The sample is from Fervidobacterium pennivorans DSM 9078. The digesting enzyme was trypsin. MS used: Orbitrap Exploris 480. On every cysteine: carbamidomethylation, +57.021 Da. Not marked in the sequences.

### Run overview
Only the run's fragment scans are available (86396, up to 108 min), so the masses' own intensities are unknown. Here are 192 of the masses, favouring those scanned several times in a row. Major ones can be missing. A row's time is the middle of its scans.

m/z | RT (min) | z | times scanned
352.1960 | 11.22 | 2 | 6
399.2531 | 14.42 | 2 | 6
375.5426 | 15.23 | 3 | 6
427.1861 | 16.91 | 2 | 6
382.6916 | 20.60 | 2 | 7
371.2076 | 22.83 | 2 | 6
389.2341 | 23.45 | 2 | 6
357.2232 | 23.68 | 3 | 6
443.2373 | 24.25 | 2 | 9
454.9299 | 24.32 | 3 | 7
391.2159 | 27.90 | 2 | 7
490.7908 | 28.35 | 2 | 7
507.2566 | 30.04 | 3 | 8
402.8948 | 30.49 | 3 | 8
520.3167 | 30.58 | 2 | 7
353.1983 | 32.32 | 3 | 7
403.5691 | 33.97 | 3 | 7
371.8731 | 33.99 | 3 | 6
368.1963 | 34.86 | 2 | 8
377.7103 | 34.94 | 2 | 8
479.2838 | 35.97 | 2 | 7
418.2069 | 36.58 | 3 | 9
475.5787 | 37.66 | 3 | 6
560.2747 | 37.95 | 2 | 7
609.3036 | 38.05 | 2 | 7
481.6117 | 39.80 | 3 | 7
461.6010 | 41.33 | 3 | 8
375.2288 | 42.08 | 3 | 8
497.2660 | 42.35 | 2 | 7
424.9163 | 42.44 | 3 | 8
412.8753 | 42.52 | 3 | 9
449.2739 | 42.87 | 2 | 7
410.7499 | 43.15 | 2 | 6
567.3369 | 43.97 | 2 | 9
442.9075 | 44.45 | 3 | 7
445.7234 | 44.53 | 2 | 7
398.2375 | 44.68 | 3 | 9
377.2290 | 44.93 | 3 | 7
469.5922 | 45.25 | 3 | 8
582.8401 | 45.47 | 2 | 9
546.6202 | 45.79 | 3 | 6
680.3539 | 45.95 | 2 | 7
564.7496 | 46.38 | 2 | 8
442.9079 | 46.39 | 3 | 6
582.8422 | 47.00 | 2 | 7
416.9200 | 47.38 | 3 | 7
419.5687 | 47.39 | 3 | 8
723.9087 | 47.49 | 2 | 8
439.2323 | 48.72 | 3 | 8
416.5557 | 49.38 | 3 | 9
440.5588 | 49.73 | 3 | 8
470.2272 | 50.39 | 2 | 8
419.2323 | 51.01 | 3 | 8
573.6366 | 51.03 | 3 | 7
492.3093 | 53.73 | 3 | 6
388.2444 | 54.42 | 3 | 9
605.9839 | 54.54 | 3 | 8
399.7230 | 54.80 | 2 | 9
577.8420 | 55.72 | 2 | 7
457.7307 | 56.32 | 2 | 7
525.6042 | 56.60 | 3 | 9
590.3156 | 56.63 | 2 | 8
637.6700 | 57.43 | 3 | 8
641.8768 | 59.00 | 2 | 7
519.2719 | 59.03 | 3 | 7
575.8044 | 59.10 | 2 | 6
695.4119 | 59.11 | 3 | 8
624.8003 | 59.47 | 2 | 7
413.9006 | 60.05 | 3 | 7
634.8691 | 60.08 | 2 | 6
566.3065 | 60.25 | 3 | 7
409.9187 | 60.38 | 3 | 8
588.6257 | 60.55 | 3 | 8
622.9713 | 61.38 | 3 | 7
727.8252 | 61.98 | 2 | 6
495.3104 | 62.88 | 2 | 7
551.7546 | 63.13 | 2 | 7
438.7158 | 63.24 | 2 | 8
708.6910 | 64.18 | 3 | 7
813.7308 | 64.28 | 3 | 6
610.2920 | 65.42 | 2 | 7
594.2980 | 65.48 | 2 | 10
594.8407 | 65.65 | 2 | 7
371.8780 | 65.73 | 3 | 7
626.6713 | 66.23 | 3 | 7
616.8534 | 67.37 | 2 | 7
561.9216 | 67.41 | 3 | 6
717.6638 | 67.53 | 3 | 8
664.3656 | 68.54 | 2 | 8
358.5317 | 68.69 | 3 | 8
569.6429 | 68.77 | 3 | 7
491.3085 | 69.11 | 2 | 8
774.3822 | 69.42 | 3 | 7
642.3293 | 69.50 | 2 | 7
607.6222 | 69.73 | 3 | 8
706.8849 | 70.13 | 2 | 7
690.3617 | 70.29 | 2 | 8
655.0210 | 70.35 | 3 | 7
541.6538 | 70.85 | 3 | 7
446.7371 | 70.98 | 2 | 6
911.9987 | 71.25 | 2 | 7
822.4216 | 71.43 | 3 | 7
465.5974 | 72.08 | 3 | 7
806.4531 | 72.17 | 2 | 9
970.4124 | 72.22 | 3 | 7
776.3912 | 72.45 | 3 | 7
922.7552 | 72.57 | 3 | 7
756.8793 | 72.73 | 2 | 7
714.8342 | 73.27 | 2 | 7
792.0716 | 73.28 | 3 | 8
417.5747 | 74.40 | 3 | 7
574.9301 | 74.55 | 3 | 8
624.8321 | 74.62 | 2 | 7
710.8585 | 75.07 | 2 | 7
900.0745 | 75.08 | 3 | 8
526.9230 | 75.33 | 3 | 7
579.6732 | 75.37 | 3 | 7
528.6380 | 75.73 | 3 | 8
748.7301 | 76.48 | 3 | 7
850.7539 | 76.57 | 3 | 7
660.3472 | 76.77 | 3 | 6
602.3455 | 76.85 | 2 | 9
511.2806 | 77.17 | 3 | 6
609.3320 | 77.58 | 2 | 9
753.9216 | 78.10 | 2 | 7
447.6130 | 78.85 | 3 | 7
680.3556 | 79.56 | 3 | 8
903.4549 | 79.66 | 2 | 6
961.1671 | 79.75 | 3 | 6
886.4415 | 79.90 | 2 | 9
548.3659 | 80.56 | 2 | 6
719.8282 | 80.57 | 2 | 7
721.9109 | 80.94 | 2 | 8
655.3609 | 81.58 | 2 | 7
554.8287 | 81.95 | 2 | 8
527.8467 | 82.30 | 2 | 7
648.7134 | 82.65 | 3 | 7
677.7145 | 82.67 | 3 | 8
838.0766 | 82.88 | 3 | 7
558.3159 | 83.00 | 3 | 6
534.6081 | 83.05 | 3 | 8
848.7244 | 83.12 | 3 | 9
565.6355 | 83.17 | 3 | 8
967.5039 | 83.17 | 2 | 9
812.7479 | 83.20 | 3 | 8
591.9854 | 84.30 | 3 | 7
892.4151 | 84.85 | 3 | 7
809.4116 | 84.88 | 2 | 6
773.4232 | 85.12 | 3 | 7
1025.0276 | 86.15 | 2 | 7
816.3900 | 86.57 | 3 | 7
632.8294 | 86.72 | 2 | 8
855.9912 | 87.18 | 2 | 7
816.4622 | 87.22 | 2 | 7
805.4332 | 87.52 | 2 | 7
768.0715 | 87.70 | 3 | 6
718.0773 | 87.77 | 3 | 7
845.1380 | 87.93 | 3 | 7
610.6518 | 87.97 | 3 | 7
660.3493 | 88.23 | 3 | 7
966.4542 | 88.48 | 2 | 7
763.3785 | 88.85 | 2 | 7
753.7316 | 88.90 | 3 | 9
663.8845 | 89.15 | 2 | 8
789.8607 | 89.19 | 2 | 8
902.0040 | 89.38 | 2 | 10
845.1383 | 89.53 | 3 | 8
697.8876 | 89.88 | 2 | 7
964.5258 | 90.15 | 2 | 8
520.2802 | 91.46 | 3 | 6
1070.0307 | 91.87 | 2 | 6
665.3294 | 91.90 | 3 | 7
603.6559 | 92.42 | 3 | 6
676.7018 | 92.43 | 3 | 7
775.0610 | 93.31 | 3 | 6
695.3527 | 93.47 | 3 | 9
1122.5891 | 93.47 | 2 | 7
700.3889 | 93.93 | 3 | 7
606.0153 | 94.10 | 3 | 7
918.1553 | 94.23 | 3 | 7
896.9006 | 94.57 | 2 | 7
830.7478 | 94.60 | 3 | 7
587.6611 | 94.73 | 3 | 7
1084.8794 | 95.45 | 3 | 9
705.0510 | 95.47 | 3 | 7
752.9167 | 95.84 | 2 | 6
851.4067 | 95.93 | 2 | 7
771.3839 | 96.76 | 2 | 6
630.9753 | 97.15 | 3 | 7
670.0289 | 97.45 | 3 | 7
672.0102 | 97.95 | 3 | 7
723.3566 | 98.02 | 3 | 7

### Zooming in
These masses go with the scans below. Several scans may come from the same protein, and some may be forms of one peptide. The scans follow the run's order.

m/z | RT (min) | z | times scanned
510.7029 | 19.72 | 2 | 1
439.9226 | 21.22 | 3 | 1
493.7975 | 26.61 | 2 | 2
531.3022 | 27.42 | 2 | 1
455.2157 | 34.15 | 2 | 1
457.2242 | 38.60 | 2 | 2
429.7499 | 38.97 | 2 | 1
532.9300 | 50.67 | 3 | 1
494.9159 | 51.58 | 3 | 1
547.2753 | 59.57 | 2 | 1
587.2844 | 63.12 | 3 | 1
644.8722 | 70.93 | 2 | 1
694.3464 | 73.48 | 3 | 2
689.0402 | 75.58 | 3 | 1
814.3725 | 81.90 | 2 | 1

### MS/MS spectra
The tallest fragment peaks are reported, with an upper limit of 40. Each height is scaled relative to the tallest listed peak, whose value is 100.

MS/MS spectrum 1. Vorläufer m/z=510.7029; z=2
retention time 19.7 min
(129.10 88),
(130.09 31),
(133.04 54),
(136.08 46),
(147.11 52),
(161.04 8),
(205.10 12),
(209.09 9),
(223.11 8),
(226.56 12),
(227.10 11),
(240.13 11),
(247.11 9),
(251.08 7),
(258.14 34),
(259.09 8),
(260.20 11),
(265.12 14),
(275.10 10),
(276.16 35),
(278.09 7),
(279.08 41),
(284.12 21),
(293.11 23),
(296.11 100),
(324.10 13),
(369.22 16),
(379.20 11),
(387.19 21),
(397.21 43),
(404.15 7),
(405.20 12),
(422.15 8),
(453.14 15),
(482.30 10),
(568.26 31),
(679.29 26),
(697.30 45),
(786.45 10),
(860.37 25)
Peak identities:
m/z 147.11: y1+
m/z 276.16: y2+
m/z 405.20: y3+
m/z 568.26: y4+
m/z 697.30: y5+
m/z 860.37: y6+
m/z 324.10: b2+
m/z 453.14: b3+
m/z 129.10: y1-H2O+
m/z 130.09: y1-NH3+
m/z 258.14: y2-H2O+
m/z 387.19: y3-H2O+
m/z 679.29: y5-H2O+
m/z 133.04: a1+
m/z 296.11: a2+
m/z 259.09: int. EE
m/z 265.12: int. YE-CO
m/z 275.10: int. YE-H2O
m/z 293.11: int. YE
m/z 404.15: int. EYE-H2O
m/z 422.15: int. EYE
m/z 136.08: immonium Y
Putative peptide: CYEYEEK
Posterior probability: 0.99
From: Isoprenyl transferase (Ferpe_0069, H9U9N8)

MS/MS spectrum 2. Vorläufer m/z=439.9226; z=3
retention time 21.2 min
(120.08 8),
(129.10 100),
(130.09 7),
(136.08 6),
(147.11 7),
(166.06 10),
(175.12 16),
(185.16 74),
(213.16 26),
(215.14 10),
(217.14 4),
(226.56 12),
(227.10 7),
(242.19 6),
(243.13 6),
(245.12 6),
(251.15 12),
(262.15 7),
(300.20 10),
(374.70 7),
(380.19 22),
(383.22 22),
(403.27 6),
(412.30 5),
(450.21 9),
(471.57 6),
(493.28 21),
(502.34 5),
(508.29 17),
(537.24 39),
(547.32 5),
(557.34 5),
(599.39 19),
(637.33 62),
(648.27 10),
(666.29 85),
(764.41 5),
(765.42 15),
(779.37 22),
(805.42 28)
Peak identities:
m/z 147.11: y1+
m/z 502.34: y4+
m/z 599.39: y5+
m/z 300.20: y5++
m/z 251.15: b2+
m/z 380.19: b3+
m/z 493.28: b4+
m/z 129.10: y1-H2O+
m/z 130.09: y1-NH3+
Putative peptide: IHELPEPVKQK
Posterior probability: 0.90
From: Isoprenyl transferase (Ferpe_0069, H9U9N8)
Likely co-fragmented peptide: VLESGMSR (2+, m/z 439.72): y1+ 175.12, b2+ 213.16, y2+ 262.15, y4+ 450.21, y5+ 537.24, y6+ 666.29, y7+ 779.37

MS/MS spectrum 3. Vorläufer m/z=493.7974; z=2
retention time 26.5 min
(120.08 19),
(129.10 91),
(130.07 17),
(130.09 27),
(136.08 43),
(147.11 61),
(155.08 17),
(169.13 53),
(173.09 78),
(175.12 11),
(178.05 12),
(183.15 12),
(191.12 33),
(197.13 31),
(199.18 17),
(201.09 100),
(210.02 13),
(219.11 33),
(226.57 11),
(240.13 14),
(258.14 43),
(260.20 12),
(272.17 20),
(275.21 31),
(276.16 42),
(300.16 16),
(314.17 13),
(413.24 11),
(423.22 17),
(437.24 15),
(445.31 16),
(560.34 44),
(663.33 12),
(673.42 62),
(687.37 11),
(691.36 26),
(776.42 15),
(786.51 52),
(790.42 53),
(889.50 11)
Peak identities:
m/z 147.11: y1+
m/z 275.21: y2+
m/z 445.31: y4+
m/z 560.34: y5+
m/z 673.42: y6+
m/z 786.51: y7+
m/z 201.09: b2+
m/z 314.17: b3+
m/z 129.10: y1-H2O+
m/z 130.09: y1-NH3+
m/z 173.09: a2+
m/z 300.16: int. IDA
m/z 413.24: int. IIDA
Putative peptide: AEIIDAVKK
Posterior probability: 0.99
From: Isoprenyl transferase (Ferpe_0069, H9U9N8)

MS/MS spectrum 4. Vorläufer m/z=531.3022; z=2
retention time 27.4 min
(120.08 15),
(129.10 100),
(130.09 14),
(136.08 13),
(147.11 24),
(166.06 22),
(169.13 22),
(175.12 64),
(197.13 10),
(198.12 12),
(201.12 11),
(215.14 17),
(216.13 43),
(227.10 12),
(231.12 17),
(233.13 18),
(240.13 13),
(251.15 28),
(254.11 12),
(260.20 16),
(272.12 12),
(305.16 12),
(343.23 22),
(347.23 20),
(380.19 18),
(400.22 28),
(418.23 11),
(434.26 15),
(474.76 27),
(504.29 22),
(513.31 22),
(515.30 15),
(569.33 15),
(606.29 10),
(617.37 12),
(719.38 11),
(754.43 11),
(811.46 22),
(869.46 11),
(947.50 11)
Relative to scan 2, this peptide measures about 256.16 Da lighter. Recurring here: scan 2's b2+, b3+ and y1+. Moved by the same mass: scan 2's y5+ to 343.23 (y3+ here).
Peak identities:
m/z 147.11: y1+
m/z 343.23: y3+
m/z 569.33: y5+
m/z 811.46: y7+
m/z 474.76: y8++
m/z 251.15: b2+
m/z 380.19: b3+
m/z 719.38: b6+
m/z 129.10: y1-H2O+
m/z 130.09: y1-NH3+
Putative peptide: IHELPEPVK
Posterior probability: 0.99
From: Isoprenyl transferase (Ferpe_0069, H9U9N8)

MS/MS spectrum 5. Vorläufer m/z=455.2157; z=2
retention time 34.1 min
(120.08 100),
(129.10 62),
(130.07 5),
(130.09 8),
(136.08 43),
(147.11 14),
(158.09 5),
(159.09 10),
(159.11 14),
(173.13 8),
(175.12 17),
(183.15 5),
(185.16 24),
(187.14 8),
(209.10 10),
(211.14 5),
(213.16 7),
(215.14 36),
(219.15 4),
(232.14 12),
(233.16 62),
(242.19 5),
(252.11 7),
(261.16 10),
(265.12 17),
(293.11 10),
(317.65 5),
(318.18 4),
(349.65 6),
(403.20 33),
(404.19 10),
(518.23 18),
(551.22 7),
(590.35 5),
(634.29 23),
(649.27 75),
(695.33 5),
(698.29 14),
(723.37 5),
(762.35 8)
Peak identities:
m/z 175.12: y1+
m/z 232.14: y2+
m/z 403.20: y4+
m/z 518.23: y5+
m/z 649.27: y6+
m/z 762.35: y7+
m/z 261.16: b2+
m/z 158.09: y1-NH3+
m/z 233.16: a2+
m/z 120.08: immonium F
Putative peptide: FIMDGNGR
Posterior probability: 0.99
From: Isoprenyl transferase (Ferpe_0069, H9U9N8)

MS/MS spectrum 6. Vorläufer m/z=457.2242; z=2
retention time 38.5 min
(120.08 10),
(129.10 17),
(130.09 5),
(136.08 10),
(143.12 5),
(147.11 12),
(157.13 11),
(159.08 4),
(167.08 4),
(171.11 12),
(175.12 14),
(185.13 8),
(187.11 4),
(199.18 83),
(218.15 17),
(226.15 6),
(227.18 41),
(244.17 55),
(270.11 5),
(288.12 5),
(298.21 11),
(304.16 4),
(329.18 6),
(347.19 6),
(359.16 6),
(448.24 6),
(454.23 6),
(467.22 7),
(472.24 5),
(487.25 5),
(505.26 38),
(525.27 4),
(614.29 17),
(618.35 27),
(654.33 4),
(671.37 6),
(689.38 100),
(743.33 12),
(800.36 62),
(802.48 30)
Peak identities:
m/z 175.12: y1+
m/z 304.16: y2+
m/z 467.22: y3+
m/z 614.29: y4+
m/z 743.33: y5+
m/z 800.36: y6+
m/z 171.11: b2+
m/z 143.12: a2+
m/z 120.08: immonium F
m/z 136.08: immonium Y
Putative peptide: IGEFYER
Posterior probability: 0.99
From: Isoprenyl transferase (Ferpe_0069, H9U9N8)

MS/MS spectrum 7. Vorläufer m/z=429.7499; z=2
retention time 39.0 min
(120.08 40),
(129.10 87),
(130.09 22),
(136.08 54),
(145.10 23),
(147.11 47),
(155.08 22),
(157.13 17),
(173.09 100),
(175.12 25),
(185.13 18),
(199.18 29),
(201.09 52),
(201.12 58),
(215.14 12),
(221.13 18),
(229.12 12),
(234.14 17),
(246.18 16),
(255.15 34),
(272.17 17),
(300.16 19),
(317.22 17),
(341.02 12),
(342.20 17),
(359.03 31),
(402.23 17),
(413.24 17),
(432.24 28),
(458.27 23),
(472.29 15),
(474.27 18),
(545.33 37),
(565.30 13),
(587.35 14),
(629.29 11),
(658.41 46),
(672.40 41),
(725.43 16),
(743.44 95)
Compared with scan 3, this peptide measures about 128.09 Da lighter. The peaks in common include scan 3's b2+ and y1+. Shifted by that mass: that scan's y4+ to 317.22 (y3+ here), y5+ to 432.24 (y4+ here), y6+ to 545.33 (y5+ here), y7+ to 658.41 (y6+ here).
Peak identities:
m/z 147.11: y1+
m/z 246.18: y2+
m/z 317.22: y3+
m/z 432.24: y4+
m/z 545.33: y5+
m/z 658.41: y6+
m/z 201.09: b2+
m/z 129.10: y1-H2O+
m/z 130.09: y1-NH3+
m/z 173.09: a2+
m/z 300.16: int. IDA
m/z 342.20: int. IID
m/z 413.24: int. IIDA
Putative peptide: AEIIDAVK
Posterior probability: 0.99
From: Isoprenyl transferase (Ferpe_0069, H9U9N8)

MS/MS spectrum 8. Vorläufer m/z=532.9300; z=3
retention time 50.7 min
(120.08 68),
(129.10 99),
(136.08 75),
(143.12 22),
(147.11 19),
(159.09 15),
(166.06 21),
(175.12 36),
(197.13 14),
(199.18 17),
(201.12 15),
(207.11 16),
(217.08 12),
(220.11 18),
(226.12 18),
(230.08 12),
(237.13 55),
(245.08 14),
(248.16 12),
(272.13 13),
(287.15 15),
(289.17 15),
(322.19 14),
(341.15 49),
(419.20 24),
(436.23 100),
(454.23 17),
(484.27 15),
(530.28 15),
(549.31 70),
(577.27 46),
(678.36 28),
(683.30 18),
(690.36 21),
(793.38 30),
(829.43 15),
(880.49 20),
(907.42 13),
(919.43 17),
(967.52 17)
Peak identities:
m/z 436.23: y3+
m/z 549.31: y4+
m/z 678.36: y5+
m/z 793.38: y6+
m/z 907.42: y7+
m/z 237.13: b2+
m/z 577.27: b5+
m/z 690.36: b6+
m/z 919.43: b8+
m/z 272.13: y2-NH3+
m/z 419.20: y3-NH3+
m/z 217.08: int. DE-CO
m/z 226.12: int. PQ
m/z 230.08: int. ND
m/z 245.08: int. DE
m/z 341.15: int. PQD
m/z 454.23: int. PQDL
m/z 683.30: int. PQDLND
m/z 120.08: immonium F
Putative peptide: VHPQDLNDEIFRN
Posterior probability: 0.99
From: Isoprenyl transferase (Ferpe_0069, H9U9N8)

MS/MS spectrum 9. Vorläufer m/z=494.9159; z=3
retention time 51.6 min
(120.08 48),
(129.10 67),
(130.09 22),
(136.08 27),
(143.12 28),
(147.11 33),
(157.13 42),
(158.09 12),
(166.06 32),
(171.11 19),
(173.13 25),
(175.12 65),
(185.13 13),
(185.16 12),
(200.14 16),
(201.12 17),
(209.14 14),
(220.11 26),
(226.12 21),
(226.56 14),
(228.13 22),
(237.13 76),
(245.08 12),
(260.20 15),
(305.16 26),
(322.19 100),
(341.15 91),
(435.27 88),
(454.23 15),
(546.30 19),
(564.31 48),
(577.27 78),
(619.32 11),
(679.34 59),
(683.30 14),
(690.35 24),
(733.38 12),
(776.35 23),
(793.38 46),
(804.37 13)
Compared with scan 8, this peptide measures about 114.04 Da lighter. The peaks in common include scan 8's b2+, b5+ and b6+. Moved by the same mass: that scan's y3+ to 322.19 (y2+ here), y4+ to 435.27 (y3+ here), y5+ to 564.31 (y4+ here), y6+ to 679.34 (y5+ here), y7+ to 793.38 (y6+ here).
Peak identities:
m/z 175.12: y1+
m/z 322.19: y2+
m/z 435.27: y3+
m/z 564.31: y4+
m/z 679.34: y5+
m/z 793.38: y6+
m/z 237.13: b2+
m/z 577.27: b5+
m/z 690.35: b6+
m/z 158.09: y1-NH3+
m/z 305.16: y2-NH3+
m/z 546.30: y4-H2O+
m/z 209.14: a2+
m/z 200.14: int. LN-CO
m/z 226.12: int. PQ
m/z 228.13: int. LN
m/z 245.08: int. DE
m/z 341.15: int. PQD
m/z 454.23: int. PQDL
m/z 683.30: int. PQDLND
m/z 120.08: immonium F
Putative peptide: VHPQDLNDEIFR
Posterior probability: 0.99
From: Isoprenyl transferase (Ferpe_0069, H9U9N8)

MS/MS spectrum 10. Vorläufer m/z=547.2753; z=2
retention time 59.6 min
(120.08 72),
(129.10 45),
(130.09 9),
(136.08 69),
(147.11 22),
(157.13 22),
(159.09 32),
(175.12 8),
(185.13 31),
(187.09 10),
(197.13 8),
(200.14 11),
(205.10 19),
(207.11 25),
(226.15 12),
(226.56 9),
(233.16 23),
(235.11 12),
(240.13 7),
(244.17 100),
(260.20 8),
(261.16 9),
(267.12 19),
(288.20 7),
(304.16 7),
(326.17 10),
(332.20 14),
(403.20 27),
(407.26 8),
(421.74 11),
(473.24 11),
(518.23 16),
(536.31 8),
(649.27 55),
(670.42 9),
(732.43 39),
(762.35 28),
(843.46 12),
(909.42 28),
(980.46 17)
Compared with scan 5, this peptide measures about 184.12 Da heavier. Recurring here: that scan's y1+, y4+, y5+, y6+ and y7+.
Peak identities:
m/z 175.12: y1+
m/z 403.20: y4+
m/z 518.23: y5+
m/z 649.27: y6+
m/z 762.35: y7+
m/z 909.42: y8+
m/z 980.46: y9+
m/z 185.13: b2+
m/z 332.20: b3+
m/z 157.13: a2+
m/z 120.08: immonium F
Putative peptide: IAFIMDGNGR
Posterior probability: 0.99
From: Isoprenyl transferase (Ferpe_0069, H9U9N8)

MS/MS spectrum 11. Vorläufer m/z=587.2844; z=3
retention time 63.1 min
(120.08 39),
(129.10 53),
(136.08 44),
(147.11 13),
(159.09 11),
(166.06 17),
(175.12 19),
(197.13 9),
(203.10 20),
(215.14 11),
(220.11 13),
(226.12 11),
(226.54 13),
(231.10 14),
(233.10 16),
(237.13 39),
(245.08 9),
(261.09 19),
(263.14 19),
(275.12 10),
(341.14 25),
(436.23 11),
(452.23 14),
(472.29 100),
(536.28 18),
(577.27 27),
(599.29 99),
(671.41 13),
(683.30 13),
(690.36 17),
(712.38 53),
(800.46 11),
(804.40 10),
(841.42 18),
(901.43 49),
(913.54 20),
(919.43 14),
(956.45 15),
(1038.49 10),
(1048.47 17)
Compared with scan 8, the neutral mass is about 163.06 Da heavier. Recurring here: scan 8's b2+, b5+, b6+ and b8+. Moved by the same mass: scan 8's y3+ to 599.29 (y4+ here), y4+ to 712.38 (y5+ here), y5+ to 841.42 (y6+ here), y6+ to 956.45 (y7+ here).
Peak identities:
m/z 452.23: y3+
m/z 599.29: y4+
m/z 712.38: y5+
m/z 841.42: y6+
m/z 956.45: y7+
m/z 237.13: b2+
m/z 577.27: b5+
m/z 690.36: b6+
m/z 804.40: b7+
m/z 919.43: b8+
m/z 1048.47: b9+
m/z 226.12: int. PQ
m/z 245.08: int. DE
m/z 341.14: int. PQD
m/z 683.30: int. PQDLND
m/z 120.08: immonium F
m/z 136.08: immonium Y
Putative peptide: VHPQDLNDEIFRNY
Posterior probability: 0.99
From: Isoprenyl transferase (Ferpe_0069, H9U9N8)

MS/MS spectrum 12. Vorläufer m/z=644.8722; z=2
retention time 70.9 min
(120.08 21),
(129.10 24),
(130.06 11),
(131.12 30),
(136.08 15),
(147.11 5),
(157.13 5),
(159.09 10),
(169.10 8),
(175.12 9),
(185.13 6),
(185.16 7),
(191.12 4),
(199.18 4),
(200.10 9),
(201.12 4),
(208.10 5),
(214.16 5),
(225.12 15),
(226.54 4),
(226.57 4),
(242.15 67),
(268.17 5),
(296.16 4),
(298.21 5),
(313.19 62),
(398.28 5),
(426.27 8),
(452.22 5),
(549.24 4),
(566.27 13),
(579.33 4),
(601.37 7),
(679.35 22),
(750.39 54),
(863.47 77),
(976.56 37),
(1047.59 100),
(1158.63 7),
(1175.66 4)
Peak identities:
m/z 175.12: y1+
m/z 452.22: y4+
m/z 566.27: y5+
m/z 679.35: y6+
m/z 750.39: y7+
m/z 863.47: y8+
m/z 976.56: y9+
m/z 1047.59: y10+
m/z 1175.66: y11+
m/z 242.15: b2+
m/z 313.19: b3+
m/z 426.27: b4+
m/z 549.24: y5-NH3+
m/z 1158.63: y11-NH3+
m/z 225.12: b2-NH3+
m/z 296.16: b3-NH3+
m/z 214.16: a2+
m/z 398.28: a4+
m/z 157.13: int. AI-CO
m/z 185.13: int. AI
m/z 200.10: int. QA
m/z 298.21: int. AIL
m/z 136.08: immonium Y
Putative peptide: IQAILALNYGGR
Posterior probability: 0.75
Not ruled out: IQAIIALNYGGR, probability 0.25
These differ only by I and L, which have the same mass.
From: Isoprenyl transferase (Ferpe_0069, H9U9N8)

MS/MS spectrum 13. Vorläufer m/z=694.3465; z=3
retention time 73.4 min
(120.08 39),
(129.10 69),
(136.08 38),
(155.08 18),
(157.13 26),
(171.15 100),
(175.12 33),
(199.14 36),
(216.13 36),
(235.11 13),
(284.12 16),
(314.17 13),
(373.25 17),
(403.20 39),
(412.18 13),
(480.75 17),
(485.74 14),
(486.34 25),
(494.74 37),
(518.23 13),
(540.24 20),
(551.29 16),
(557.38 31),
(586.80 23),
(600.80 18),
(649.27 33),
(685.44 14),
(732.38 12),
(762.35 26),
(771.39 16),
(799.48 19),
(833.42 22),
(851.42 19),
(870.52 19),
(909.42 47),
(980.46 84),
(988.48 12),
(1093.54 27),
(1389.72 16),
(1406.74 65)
Compared with scan 10, the neutral mass is about 987.48 Da heavier. The peaks in common include scan 10's y1+, y4+, y5+, y6+, y7+, y8+ and y9+.
Peak identities:
m/z 175.12: y1+
m/z 403.20: y4+
m/z 518.23: y5+
m/z 649.27: y6+
m/z 762.35: y7+
m/z 909.42: y8+
m/z 980.46: y9+
m/z 1093.54: y10+
m/z 771.39: y14++
m/z 155.08: b2+
m/z 284.12: b3+
m/z 412.18: b4+
m/z 540.24: b5+
m/z 851.42: b8+
m/z 988.48: b9+
m/z 494.74: b9++
m/z 551.29: b10++
m/z 586.80: b11++
m/z 833.42: b8-H2O+
m/z 485.74: b9-H2O++
m/z 120.08: immonium F
Putative peptide: PGEQQPLTHIAFIMDGNGR
Posterior probability: 0.99
From: Isoprenyl transferase (Ferpe_0069, H9U9N8)
Likely co-fragmented peptide: VVDFSKPYFEANQAIVVR (3+, m/z 694.71): b2+ 199.14, y3+ 373.25, y4+ 486.34, y5+ 557.38, y7+ 799.48, y8+ 870.52, y12+ 1406.74

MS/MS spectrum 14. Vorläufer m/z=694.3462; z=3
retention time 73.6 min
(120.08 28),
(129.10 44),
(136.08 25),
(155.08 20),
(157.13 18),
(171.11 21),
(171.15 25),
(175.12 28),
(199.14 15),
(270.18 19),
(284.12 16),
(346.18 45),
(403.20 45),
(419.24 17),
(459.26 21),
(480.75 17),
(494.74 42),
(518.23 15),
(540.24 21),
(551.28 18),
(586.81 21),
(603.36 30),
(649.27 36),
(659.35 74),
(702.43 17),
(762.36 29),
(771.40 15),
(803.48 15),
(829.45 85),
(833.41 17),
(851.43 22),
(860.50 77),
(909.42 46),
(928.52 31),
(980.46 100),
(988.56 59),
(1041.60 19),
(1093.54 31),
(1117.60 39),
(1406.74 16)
Same precursor as scan 13 and at about the same time. Recurring here: scan 13's y4+, y5+, y6+, y7+, y8+, y9+, y10+ and y14++.
Peak identities:
m/z 175.12: y1+
m/z 346.18: y3+
m/z 403.20: y4+
m/z 518.23: y5+
m/z 649.27: y6+
m/z 762.36: y7+
m/z 909.42: y8+
m/z 980.46: y9+
m/z 1093.54: y10+
m/z 771.40: y14++
m/z 155.08: b2+
m/z 284.12: b3+
m/z 540.24: b5+
m/z 851.43: b8+
m/z 494.74: b9++
m/z 551.28: b10++
m/z 586.81: b11++
m/z 833.41: b8-H2O+
m/z 120.08: immonium F
Putative peptide: PGEQQPLTHIAFIMDGNGR
Posterior probability: 0.99
From: Isoprenyl transferase (Ferpe_0069, H9U9N8)
Likely co-fragmented peptide: IGVEQGTVAIMLR (2+, m/z 693.89): b2+ 171.11, b3+ 270.18, y3+ 419.24, y5+ 603.36, y6+ 702.43, y7+ 803.48, y8+ 860.50, y9+ 988.56, y10+ 1117.60

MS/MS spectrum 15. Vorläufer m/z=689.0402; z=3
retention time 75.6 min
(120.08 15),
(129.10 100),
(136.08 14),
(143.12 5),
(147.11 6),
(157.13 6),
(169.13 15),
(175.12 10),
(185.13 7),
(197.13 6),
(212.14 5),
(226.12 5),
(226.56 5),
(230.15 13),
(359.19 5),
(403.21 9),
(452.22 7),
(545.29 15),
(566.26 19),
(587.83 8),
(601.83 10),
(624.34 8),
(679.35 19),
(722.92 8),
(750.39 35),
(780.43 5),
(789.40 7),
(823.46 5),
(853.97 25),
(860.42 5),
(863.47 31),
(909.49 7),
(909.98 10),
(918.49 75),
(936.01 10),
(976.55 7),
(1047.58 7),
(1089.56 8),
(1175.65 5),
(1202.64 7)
Peak identities:
m/z 175.12: y1+
m/z 452.22: y4+
m/z 566.26: y5+
m/z 679.35: y6+
m/z 750.39: y7+
m/z 863.47: y8+
m/z 976.55: y9+
m/z 1047.58: y10+
m/z 1175.65: y11+
m/z 722.92: y13++
m/z 780.43: y14++
m/z 853.97: y15++
m/z 918.49: y16++
m/z 230.15: b2+
m/z 359.19: b3+
m/z 1089.56: b9+
m/z 545.29: b9++
m/z 1202.64: b10+
m/z 601.83: b10++
m/z 909.49: y16-H2O++
m/z 212.14: b2-H2O+
m/z 157.13: int. AI-CO
m/z 185.13: int. AI
m/z 120.08: immonium F
m/z 136.08: immonium Y
Putative peptide: TKEFDRIQAILALNYGGR
Posterior probability: 0.90
From: Isoprenyl transferase (Ferpe_0069, H9U9N8)

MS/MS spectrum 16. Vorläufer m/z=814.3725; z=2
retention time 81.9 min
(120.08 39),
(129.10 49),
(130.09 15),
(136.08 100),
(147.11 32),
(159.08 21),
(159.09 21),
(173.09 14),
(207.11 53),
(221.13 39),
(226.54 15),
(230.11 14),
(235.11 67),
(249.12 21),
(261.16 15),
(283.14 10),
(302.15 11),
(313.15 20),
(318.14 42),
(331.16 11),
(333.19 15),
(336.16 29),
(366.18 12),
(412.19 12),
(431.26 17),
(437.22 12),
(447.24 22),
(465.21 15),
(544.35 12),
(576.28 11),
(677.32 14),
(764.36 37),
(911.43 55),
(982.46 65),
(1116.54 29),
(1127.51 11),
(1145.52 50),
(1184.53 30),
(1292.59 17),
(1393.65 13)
Peak identities:
m/z 147.11: y1+
m/z 333.19: y2+
m/z 447.24: y3+
m/z 576.28: y4+
m/z 677.32: y5+
m/z 764.36: y6+
m/z 911.43: y7+
m/z 982.46: y8+
m/z 1145.52: y9+
m/z 1292.59: y10+
m/z 1393.65: y11+
m/z 235.11: b2+
m/z 336.16: b3+
m/z 129.10: y1-H2O+
m/z 130.09: y1-NH3+
m/z 1127.51: y9-H2O+
m/z 318.14: b3-H2O+
m/z 465.21: b4-H2O+
m/z 207.11: a2+
m/z 173.09: int. AT
m/z 221.13: int. TF-CO
m/z 249.12: int. TF
m/z 412.19: int. TFY
m/z 120.08: immonium F
m/z 136.08: immonium Y
m/z 159.09: immonium W
Putative peptide: YATFYAFSTENWK
Posterior probability: 0.99
From: Isoprenyl transferase (Ferpe_0069, H9U9N8)

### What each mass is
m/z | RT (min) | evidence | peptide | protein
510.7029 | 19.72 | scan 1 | CYEYEEK | Isoprenyl transferase (H9U9N8)
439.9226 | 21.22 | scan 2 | IHELPEPVKQK | Isoprenyl transferase (H9U9N8)
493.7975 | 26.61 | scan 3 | AEIIDAVKK | Isoprenyl transferase (H9U9N8)
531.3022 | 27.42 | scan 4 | IHELPEPVK | Isoprenyl transferase (H9U9N8)
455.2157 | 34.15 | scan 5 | FIMDGNGR | Isoprenyl transferase (H9U9N8)
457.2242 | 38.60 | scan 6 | IGEFYER | Isoprenyl transferase (H9U9N8)
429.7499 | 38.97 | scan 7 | AEIIDAVK | Isoprenyl transferase (H9U9N8)
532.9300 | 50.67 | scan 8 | VHPQDLNDEIFRN | Isoprenyl transferase (H9U9N8)
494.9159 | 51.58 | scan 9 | VHPQDLNDEIFR | Isoprenyl transferase (H9U9N8)
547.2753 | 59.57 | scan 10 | IAFIMDGNGR | Isoprenyl transferase (H9U9N8)
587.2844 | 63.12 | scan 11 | VHPQDLNDEIFRNY | Isoprenyl transferase (H9U9N8)
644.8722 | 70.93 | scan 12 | IQAILALNYGGR (I or L uncertain) | Isoprenyl transferase (H9U9N8)
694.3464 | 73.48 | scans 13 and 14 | PGEQQPLTHIAFIMDGNGR | Isoprenyl transferase (H9U9N8)
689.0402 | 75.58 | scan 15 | TKEFDRIQAILALNYGGR | Isoprenyl transferase (H9U9N8)
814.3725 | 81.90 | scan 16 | YATFYAFSTENWK | Isoprenyl transferase (H9U9N8)

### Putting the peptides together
- Scans 1, 2, 3, 4, 5, 6, 7, 8, 9, 10, 11, 12, 13, 14, 15 and 16: 15 peptides of Isoprenyl transferase (Ferpe_0069, H9U9N8). These scans cover residues 2-20, 54-66, 83-89, 103-147 and 153-166 of its 234 residues.